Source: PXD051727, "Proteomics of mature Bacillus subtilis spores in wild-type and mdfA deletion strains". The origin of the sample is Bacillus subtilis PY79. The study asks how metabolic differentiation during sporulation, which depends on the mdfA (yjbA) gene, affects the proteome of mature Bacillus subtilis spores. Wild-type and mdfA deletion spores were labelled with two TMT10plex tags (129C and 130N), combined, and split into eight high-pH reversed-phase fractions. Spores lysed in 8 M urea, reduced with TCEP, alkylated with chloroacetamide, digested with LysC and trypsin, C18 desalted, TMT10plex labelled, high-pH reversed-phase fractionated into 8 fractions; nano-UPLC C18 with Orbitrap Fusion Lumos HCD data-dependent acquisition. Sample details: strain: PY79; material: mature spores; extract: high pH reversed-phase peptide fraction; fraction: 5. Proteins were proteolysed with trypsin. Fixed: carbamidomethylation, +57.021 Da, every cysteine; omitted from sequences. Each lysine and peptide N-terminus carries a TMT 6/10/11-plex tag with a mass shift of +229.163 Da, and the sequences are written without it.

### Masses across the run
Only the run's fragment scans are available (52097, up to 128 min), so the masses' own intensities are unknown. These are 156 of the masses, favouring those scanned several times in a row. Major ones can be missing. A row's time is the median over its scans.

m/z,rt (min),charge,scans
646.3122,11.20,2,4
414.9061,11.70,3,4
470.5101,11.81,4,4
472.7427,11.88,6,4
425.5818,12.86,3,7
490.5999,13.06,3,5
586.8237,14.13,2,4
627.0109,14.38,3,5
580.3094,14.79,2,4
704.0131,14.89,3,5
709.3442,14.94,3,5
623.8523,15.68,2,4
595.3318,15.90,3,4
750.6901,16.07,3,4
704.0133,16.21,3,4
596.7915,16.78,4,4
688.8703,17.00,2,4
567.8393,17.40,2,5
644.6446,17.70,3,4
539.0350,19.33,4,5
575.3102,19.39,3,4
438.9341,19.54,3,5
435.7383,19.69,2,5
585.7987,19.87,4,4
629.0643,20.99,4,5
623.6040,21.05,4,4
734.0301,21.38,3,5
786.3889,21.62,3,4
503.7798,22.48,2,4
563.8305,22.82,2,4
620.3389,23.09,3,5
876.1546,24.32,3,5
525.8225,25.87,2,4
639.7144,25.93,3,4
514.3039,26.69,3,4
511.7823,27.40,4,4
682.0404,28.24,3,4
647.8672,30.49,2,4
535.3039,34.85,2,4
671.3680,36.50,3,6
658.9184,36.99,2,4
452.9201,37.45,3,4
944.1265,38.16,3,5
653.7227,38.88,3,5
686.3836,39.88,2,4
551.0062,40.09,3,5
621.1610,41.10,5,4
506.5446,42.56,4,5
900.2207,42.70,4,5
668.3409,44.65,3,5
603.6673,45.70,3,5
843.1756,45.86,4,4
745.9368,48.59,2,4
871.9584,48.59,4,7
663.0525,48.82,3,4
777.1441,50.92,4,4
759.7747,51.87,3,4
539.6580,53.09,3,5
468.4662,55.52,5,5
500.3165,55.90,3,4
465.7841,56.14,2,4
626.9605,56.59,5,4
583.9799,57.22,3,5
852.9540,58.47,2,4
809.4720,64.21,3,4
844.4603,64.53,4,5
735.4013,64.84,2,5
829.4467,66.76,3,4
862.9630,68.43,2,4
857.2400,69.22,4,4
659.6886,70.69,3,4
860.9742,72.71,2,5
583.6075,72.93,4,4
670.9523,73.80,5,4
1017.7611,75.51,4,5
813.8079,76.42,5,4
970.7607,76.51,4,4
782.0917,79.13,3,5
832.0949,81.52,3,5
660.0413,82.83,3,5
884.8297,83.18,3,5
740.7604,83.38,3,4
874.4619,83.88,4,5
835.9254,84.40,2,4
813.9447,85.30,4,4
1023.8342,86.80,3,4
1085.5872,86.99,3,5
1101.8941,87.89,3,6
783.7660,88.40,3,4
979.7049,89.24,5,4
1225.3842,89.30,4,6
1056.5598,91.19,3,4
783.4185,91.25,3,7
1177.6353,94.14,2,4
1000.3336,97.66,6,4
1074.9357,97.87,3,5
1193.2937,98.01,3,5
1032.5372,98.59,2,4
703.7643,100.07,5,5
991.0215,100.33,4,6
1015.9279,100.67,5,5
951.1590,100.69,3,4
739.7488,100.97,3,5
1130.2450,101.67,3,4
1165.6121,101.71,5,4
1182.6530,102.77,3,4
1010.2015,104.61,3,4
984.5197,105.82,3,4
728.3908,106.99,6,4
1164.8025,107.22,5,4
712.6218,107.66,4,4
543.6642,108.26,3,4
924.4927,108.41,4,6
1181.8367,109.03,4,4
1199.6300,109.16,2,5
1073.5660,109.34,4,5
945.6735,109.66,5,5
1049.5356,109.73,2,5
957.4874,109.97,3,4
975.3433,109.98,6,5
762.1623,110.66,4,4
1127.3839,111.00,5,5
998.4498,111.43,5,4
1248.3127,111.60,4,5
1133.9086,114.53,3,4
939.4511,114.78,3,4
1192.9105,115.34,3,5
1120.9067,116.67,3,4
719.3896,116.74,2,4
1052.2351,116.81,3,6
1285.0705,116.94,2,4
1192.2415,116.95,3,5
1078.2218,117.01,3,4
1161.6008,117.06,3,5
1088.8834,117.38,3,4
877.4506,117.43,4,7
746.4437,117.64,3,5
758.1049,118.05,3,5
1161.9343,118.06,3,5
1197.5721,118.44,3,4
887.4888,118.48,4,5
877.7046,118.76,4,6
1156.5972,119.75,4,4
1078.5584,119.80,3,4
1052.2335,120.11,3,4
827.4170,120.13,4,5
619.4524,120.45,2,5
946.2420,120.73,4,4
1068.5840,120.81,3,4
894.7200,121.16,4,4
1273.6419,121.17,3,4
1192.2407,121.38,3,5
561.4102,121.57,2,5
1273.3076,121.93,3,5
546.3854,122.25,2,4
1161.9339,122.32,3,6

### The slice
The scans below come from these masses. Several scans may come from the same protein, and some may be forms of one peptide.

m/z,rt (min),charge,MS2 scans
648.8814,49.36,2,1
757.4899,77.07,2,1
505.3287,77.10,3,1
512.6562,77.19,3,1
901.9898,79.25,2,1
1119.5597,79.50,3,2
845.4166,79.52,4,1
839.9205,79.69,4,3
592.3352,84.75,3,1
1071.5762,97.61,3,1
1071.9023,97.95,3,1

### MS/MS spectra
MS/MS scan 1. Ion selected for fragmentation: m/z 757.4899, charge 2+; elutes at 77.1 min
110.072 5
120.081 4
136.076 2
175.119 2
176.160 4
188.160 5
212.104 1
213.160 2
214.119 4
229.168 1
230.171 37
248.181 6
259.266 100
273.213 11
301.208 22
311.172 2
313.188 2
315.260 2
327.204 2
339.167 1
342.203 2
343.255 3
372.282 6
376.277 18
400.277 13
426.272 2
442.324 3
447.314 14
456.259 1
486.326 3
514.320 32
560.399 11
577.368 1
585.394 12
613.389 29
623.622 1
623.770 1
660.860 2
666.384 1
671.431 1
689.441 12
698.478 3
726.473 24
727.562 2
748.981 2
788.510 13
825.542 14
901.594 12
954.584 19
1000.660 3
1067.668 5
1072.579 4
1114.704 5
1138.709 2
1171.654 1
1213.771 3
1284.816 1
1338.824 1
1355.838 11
ID: AVNVIVEIAK, probability 99%
Ions assigned:
intact tag	230.171
b3	514.320
b4	613.389
b5	726.473
b1	301.208
b7	954.584
y1	376.277
y2	447.314
b6	825.542
y5	788.510
b2	400.277
a4	585.394
y4	689.441
y6	901.594
a1	273.213
y3	560.399
a2	372.282
b8	1067.668
y8	1114.704
VN internal	214.119
y9	1213.771
a3	486.326
y7	1000.660
a5	698.478
VNV internal	313.188
VNVI internal	426.272
NVI internal	327.204
IVE internal	342.203
prec-NH3 2+	748.981
b9	1138.709
VI internal	213.160
y4-H2O	671.431

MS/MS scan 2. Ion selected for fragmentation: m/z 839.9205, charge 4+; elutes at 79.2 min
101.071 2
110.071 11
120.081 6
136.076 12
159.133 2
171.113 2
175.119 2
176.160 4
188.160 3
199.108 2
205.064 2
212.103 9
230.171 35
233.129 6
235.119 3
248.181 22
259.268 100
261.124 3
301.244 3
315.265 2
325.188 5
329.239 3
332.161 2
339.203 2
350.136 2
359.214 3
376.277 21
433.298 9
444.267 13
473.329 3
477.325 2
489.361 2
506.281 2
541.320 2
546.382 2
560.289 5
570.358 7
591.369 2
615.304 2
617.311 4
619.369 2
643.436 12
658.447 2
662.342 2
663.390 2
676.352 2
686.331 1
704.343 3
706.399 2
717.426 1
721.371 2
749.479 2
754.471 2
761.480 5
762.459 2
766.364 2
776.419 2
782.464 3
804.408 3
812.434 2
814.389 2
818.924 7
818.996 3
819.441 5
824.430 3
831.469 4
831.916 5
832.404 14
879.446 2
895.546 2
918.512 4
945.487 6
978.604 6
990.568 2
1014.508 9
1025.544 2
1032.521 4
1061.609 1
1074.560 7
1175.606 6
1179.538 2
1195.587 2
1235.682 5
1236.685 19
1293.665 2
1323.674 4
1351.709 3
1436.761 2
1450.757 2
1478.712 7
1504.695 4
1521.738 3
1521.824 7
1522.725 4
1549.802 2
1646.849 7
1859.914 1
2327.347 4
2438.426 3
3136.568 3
ID: GGTDGSQLSYM[Oxidation]GLPTPNIFTGGENFHGK, probability 99%
Ions assigned:
intact tag	230.171
y1	376.277
b7	832.404
imm(Y)	136.076
imm(H)	110.071
b9-H2O	1014.508
y2	433.298
y8	1074.560
y3	570.358
y13	1646.849
y9	1175.606
b8	945.487
imm(F)	120.081
b4	560.289
PNI internal	325.188
y5	831.469
b5	617.311
b9	1032.521
b6	704.343
y4 2+	359.214
a7	804.408
y18 3+	721.371
y12	1549.802
imm(Q)	101.071
b10	1195.587
a6	676.352
b7-H2O	814.389
b6-H2O	686.331
y4	717.426

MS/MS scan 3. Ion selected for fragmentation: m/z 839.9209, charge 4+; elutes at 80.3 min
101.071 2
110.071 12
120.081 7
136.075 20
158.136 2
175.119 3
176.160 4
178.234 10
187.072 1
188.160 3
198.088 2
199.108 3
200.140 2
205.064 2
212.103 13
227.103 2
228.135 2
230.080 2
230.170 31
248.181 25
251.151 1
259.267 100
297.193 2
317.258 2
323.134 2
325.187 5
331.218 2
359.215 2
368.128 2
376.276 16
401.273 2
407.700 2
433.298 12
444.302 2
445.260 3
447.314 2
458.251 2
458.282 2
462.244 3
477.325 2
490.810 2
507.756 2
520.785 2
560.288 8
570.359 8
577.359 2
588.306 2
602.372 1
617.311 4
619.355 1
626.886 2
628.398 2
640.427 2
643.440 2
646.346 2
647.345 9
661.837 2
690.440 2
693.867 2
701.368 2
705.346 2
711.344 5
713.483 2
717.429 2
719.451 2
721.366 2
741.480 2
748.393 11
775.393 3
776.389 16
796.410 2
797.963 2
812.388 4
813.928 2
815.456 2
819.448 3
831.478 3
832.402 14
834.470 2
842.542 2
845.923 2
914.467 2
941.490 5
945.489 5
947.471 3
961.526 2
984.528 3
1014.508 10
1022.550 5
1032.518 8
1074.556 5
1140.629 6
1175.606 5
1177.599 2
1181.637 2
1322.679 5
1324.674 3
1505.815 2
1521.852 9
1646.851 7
The same precursor as scan 2. Recurring here: that scan's y3, y4, y4 2+, y5, y8, y9, y13 and y18 3+.
ID: GGTDGSQLSYM[Oxidation]GLPTPNIFTGGENFHGK, probability 99%
Ions assigned:
intact tag	230.170
imm(Y)	136.075
y1	376.276
b7	832.402
y2	433.298
imm(H)	110.071
b9-H2O	1014.508
y3	570.359
b9	1032.518
b4	560.288
imm(F)	120.081
y13	1646.851
y9	1175.606
y10	1322.679
y8	1074.556
PNI internal	325.187
b8	945.489
b5	617.311
b3	445.260
y5	831.478
y12 2+	775.393
y15-NH3 2+	914.467
YM[Oxidation]G internal	368.128
y10 2+	661.837
y4 2+	359.215
imm(Q)	101.071
y18 3+	721.366
y9 2+	588.306
y4	717.429

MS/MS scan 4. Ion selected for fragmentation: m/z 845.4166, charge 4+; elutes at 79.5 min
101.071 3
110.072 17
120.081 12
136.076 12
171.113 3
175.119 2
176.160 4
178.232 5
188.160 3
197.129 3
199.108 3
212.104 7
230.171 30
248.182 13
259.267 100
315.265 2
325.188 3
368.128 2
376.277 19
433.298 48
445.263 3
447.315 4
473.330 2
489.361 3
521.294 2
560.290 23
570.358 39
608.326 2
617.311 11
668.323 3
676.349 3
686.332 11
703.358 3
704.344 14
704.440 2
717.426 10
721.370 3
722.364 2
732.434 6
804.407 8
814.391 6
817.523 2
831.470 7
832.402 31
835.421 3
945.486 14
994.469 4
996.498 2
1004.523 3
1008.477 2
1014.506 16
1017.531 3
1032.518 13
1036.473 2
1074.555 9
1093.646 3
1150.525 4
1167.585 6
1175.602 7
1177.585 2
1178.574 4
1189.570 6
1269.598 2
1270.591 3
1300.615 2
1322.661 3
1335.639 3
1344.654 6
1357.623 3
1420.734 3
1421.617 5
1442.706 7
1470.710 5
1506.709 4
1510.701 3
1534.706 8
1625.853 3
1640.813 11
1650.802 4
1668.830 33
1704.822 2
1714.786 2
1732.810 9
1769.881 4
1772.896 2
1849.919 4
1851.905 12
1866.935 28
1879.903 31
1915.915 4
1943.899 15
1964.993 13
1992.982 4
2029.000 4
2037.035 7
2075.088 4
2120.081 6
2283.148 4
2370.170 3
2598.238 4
ID: unknown

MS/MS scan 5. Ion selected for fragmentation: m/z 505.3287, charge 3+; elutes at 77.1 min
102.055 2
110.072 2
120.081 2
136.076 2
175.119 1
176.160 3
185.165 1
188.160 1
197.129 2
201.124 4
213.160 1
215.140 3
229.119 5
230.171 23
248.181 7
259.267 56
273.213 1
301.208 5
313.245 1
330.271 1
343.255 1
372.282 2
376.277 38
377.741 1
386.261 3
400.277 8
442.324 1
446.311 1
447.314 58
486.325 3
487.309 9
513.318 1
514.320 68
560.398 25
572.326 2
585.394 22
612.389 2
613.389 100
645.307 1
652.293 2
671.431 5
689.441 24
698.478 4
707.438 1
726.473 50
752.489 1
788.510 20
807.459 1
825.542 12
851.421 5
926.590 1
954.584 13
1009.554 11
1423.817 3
Same neutral mass as scan 1, at another charge and at about the same time. Shared peaks include scan 1's b5, b6, b7, y1, y2, y3, y4 and y5.
ID: AVNVIVEIAK, probability 99%
Ions assigned:
b4	613.389
b3	514.320
y2	447.314
b5	726.473
y1	376.277
y3	560.398
y4	689.441
intact tag	230.171
a4	585.394
y5	788.510
b7	954.584
b6	825.542
b2	400.277
VE internal	229.119
b1	301.208
y4-H2O	671.431
a5	698.478
VE-CO internal	201.124
a3	486.325
a2	372.282
imm(E)	102.055
VI-CO internal	185.165
a7	926.590
a1	273.213
VI internal	213.160

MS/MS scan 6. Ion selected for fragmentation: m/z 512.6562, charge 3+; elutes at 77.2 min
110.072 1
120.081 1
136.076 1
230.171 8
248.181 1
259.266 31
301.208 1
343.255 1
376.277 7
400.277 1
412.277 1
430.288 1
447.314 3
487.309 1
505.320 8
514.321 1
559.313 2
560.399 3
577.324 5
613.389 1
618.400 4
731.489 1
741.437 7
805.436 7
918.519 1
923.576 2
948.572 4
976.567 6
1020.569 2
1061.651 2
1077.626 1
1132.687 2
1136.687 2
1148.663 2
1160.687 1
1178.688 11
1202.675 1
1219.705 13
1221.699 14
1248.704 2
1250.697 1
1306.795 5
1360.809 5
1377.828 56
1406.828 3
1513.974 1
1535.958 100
ID: AVNVIVEIAK + a sodium ion in place of a proton (+21.982 Da) (site open), probability 40%
Ions assigned:
prec	1535.958
intact tag	230.171
y1	376.277
b7	976.567
a7	948.572
y3	560.399
y2	447.314
y8	1136.687
a9	1132.687
y6	923.576
b3	514.321
b4	613.389
b1	301.208
y2-NH3	430.288
b2	400.277
b9	1160.687

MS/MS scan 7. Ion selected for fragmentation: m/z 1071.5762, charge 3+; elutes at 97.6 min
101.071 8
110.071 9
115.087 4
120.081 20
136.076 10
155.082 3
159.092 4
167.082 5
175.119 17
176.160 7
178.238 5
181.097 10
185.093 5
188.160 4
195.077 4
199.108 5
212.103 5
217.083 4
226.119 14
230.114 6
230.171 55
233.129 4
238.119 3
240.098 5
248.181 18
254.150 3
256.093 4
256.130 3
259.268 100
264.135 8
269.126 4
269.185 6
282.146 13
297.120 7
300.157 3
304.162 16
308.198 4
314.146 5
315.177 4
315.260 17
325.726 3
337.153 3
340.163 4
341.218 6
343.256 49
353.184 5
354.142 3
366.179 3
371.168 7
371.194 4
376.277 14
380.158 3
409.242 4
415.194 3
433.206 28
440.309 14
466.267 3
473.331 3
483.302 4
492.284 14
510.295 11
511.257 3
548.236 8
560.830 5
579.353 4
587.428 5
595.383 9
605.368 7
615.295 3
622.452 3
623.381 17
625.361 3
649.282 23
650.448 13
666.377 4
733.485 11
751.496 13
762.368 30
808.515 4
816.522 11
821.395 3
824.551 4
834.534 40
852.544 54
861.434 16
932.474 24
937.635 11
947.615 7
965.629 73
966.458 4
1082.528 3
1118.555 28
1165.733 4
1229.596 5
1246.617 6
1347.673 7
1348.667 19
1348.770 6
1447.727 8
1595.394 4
ID: IPPLTTIPTTAGTGSEVTQWAVITDEER, probability 90%
Ions assigned:
b7	965.629
intact tag	230.171
b6	852.544
b1	343.256
b6-H2O	834.534
y6	762.368
y9	1118.555
y3	433.206
y8	932.474
y5	649.282
PPLTTI internal	623.381
y1	175.119
a1	315.260
y7	861.434
y2	304.162
b2	440.309
b5	751.496
b4	650.448
PTT-H2O internal	282.146
PPLTT internal	510.295
b5-H2O	733.485
a7	937.635
PT-H2O internal	181.097
y4	548.236
imm(Q)	101.071
b7-H2O	947.615
y11	1347.673
TQ internal	230.114
y10	1246.617
y10-NH3	1229.596
PT internal	199.108
TQ-H2O internal	212.103
SE internal	217.083
PTTA internal	371.194
imm(W)	159.092
PPL internal	308.198
a6	824.551
y18-NH3 2+	966.458
a4	622.452
PTT internal	300.157
y10-NH3 2+	615.295
y3-H2O	415.194

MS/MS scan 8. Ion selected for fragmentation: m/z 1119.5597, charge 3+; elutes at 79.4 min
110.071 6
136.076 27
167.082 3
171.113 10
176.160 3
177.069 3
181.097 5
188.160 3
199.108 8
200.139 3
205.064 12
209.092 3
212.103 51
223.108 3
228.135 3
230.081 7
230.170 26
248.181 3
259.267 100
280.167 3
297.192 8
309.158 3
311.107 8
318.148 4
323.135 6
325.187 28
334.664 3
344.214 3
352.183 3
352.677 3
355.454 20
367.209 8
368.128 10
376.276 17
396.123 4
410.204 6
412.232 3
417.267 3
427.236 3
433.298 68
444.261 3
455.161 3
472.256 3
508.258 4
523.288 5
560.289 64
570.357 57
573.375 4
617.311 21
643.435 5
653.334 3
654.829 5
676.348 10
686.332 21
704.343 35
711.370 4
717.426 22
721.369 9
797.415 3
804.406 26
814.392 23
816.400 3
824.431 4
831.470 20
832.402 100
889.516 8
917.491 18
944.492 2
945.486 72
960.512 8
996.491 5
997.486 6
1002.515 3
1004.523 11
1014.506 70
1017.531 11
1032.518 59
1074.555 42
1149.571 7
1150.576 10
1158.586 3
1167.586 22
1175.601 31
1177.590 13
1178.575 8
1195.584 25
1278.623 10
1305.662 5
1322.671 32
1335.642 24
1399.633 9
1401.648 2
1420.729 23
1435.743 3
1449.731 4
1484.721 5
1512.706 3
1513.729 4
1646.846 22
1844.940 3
The same neutral mass as scan 3, in a different charge state. The peaks in common include that scan's y2, y3, y4, y5, y8, y9, y10 and y13.
ID: GGTDGSQLSYM[Oxidation]GLPTPNIFTGGENFHGK, probability 99%
Ions assigned:
b7	832.402
b8	945.486
b9-H2O	1014.506
y2	433.298
b4	560.289
b9	1032.518
y3	570.357
PN internal	212.103
y8	1074.555
b6	704.343
y10	1322.671
y9	1175.601
PNI internal	325.187
imm(Y)	136.076
a7	804.406
intact tag	230.170
b10	1195.584
b12-CH4SO	1335.642
b7-H2O	814.392
a10	1167.586
y4	717.426
y13	1646.846
b6-H2O	686.332
b5	617.311
y5	831.470
a8	917.491
y1	376.276
M[Oxidation]G internal	205.064
a9	1004.523
y7	1017.531
b11-CH4SO	1278.623
a6	676.348
YM[Oxidation]G internal	368.128
GL internal	171.113
b12	1399.633
y6	960.512
PT internal	199.108
YM[Oxidation] internal	311.107
imm(H)	110.071
PTPN internal	410.204
PTPNI internal	523.288
PT-H2O internal	181.097
M[Oxidation]GL internal	318.148
M[Oxidation]G-CO internal	177.069
NI-CO internal	200.139
a3	417.267
PNIF internal	472.256
y11	1435.743
y9-NH3	1158.586
b2	344.214
y15	1844.940
SYM[Oxidation]G internal	455.161
NI internal	228.135

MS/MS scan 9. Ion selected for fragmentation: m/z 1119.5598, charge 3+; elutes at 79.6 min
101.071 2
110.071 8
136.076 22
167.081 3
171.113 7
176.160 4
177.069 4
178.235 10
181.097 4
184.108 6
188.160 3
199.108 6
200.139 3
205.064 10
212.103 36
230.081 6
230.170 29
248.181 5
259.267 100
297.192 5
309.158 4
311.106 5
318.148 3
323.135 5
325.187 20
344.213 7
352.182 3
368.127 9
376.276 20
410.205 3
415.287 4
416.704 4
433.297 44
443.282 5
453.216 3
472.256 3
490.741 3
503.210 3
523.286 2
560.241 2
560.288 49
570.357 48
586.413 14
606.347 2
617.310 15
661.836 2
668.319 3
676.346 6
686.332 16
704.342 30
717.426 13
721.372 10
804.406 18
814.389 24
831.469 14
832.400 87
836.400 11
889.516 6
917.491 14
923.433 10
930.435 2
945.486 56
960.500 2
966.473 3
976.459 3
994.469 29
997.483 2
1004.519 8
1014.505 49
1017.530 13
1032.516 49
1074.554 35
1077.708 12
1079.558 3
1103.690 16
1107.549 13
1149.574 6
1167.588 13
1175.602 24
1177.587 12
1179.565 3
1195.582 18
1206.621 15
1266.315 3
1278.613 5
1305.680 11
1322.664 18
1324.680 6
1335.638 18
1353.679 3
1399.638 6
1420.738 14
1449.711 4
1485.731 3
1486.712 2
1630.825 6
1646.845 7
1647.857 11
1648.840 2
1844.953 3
The same precursor as scan 8 and at about the same time. Recurring here: that scan's y4, y5, y7, y8, y9, y10, y13 and y15.
ID: GGTDGSQLSYM[Oxidation]GLPTPNIFTGGENFHGK, probability 99%
Ions assigned:
b7	832.400
b8	945.486
b9-H2O	1014.505
b9	1032.516
b4	560.288
y3	570.357
y2	433.297
PN internal	212.103
y8	1074.554
b6	704.342
intact tag	230.170
b7-H2O	814.389
y9	1175.602
imm(Y)	136.076
PNI internal	325.187
y1	376.276
y10	1322.664
a7	804.406
b12-CH4SO	1335.638
b10	1195.582
b6-H2O	686.332
b5	617.310
y5	831.469
a8	917.491
y4	717.426
a10	1167.588
y7	1017.530
y13 isotope	1647.857
M[Oxidation]G internal	205.064
YM[Oxidation]G internal	368.127
a9	1004.519
imm(H)	110.071
y13	1646.845
GL internal	171.113
b2	344.213
PT internal	199.108
b12	1399.638
PN-CO internal	184.108
a6	676.346
YM[Oxidation] internal	311.106
b11-CH4SO	1278.613
y2-H2O	415.287
M[Oxidation]G-CO internal	177.069
PT-H2O internal	181.097
M[Oxidation]GL internal	318.148
PTPN internal	410.205
y15	1844.953
PNIF internal	472.256
imm(Q)	101.071
PTPNI internal	523.286
y10 2+	661.836

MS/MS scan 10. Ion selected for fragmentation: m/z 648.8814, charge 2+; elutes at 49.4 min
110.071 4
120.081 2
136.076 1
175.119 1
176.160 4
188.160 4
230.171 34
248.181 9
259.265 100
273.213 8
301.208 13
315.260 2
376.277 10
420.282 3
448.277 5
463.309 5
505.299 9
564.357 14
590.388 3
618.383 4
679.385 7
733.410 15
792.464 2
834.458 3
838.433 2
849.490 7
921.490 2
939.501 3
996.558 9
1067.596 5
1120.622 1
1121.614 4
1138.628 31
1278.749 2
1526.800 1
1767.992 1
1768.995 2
ID: AFGIDTSK, probability 99%
Ions assigned:
intact tag	230.171
b5	733.410
y3	564.357
b1	301.208
y1	376.277
y7	996.558
b3	505.299
a1	273.213
y4	679.385
y6	849.490
b2	448.277
y2	463.309
b4	618.383
a4	590.388
b6	834.458
a2	420.282
b7	921.490
imm(F)	120.081
y5	792.464

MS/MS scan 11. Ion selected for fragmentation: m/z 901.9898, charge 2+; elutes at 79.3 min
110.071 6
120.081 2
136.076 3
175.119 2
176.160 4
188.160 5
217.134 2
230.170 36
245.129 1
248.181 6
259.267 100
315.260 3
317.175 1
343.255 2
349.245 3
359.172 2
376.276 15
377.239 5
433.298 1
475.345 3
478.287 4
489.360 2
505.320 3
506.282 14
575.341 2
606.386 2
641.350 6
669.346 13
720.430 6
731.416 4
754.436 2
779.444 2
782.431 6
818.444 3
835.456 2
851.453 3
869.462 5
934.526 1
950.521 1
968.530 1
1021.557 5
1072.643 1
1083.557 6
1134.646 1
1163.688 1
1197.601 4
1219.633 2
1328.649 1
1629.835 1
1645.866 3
ID: FEYISVDNMVK, probability 99%
Ions assigned:
intact tag	230.170
y1	376.276
b2	506.282
b3	669.346
b7	1083.557
a3	641.350
b4	782.431
y4	720.430
b5	869.462
b1	377.239
y7	1021.557
a2	478.287
b8	1197.601
a1	349.245
y2	475.345
imm(Y)	136.076
b5-H2O	851.453
y5	835.456
imm(F)	120.081
y3	606.386
a4	754.436
y6	934.526
b9	1328.649
b6	968.530
y8	1134.646
b6-H2O	950.521

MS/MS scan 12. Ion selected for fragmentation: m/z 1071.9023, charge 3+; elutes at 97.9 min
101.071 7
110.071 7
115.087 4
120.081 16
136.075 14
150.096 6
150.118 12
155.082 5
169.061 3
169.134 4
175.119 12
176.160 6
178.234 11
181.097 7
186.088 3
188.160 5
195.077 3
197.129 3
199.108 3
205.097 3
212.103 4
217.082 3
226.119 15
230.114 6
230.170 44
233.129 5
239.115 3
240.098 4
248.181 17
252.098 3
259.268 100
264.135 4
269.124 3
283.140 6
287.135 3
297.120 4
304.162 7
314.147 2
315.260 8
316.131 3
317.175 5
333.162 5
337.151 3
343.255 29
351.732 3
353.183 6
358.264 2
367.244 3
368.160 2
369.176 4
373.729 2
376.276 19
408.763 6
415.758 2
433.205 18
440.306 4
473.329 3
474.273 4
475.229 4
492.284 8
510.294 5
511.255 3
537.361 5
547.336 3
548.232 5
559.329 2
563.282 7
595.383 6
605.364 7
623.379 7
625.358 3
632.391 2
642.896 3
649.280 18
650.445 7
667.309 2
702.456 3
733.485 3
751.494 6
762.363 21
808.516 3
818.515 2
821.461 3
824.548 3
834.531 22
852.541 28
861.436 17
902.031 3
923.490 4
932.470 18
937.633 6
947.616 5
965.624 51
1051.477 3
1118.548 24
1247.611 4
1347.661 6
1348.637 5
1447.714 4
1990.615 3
ID: IPPLTTIPTTAGTGSEVTQ[Deamidated]WAVITDEER, probability 50%; IPPLTTIPTTAGTGSEVTQWAVITDEER picked at isotope +1, probability 40%
Either deamidation, or the instrument picked a heavier isotope.
Ions assigned for the leading candidate:
b7	965.624
intact tag	230.170
b1	343.255
b6	852.541
y9	1118.548
b6-H2O	834.531
y6	762.363
y3	433.205
y8	932.470
y5	649.280
y7	861.436
y1	175.119
a1	315.260
y2	304.162
b4	650.445
PPLTTI internal	623.379
TAG internal	230.114
a7	937.633
b5	751.494
b3	537.361
y11	1348.637
b7-H2O	947.616
y4	548.232
PPLTT internal	510.294
TAG-H2O internal	212.103
y12	1447.714
b2	440.306
b5-H2O	733.485
a6	824.548
y2-NH3	287.135

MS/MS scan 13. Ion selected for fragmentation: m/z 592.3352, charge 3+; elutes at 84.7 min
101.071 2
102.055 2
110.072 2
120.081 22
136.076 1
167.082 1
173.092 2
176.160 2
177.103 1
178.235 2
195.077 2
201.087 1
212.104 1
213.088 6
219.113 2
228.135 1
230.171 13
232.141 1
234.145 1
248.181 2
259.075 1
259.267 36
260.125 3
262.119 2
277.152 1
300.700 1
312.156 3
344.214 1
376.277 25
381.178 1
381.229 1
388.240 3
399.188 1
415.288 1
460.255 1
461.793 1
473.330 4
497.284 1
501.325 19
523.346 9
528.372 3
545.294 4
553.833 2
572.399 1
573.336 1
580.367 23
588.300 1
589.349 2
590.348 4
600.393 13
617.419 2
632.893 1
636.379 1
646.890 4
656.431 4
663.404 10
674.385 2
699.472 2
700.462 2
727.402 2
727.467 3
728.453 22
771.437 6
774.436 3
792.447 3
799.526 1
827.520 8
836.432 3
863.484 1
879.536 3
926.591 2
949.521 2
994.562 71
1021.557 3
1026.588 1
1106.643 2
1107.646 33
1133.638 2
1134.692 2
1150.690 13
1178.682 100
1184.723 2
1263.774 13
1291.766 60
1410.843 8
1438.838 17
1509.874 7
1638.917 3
ID: no reliable match
Part of the spectrum fits: YKEDIALFAEM[Oxidation]GFK [z=4] - y1 376.277, y2 523.346, y3 580.367, y4 727.402, b3 879.536, b4 994.562, b5 1107.646, b6 1178.682, b7 1291.766, b8 1438.838, b9 1509.874, b10 1638.917

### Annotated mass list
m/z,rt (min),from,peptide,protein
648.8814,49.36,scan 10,AFGIDTSK,gbsB
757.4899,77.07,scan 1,AVNVIVEIAK,pepT
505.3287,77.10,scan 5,AVNVIVEIAK,pepT
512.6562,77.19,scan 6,"AVNVIVEIAK, carrying a sodium ion in place of a proton (+21.982 Da) at an undetermined site (only a guess)","pepT, if the peptide is right"
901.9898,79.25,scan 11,FEYISVDNMVK,pepT
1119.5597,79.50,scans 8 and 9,GGTDGSQLSYM[Oxidation]GLPTPNIFTGGENFHGK,pepT
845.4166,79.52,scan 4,not assigned,-
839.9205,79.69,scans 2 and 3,GGTDGSQLSYM[Oxidation]GLPTPNIFTGGENFHGK,pepT
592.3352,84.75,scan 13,not assigned,-
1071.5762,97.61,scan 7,IPPLTTIPTTAGTGSEVTQWAVITDEER,gbsB
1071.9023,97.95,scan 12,IPPLTTIPTTAGTGSEVTQ[Deamidated]WAVITDEER (uncertain),gbsB

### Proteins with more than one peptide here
- Scans 1, 2, 3, 5, 8, 9 and 11: 3 peptides of Peptidase T (pepT, P55179). These scans cover residues 356-404 of its 410 residues. Scan 6 may belong here too.
- Scans 7, 10 and 12: 2 peptides of Choline dehydrogenase (gbsB, P71017). These scans cover residues 143-170 and 319-326 of its 402 residues.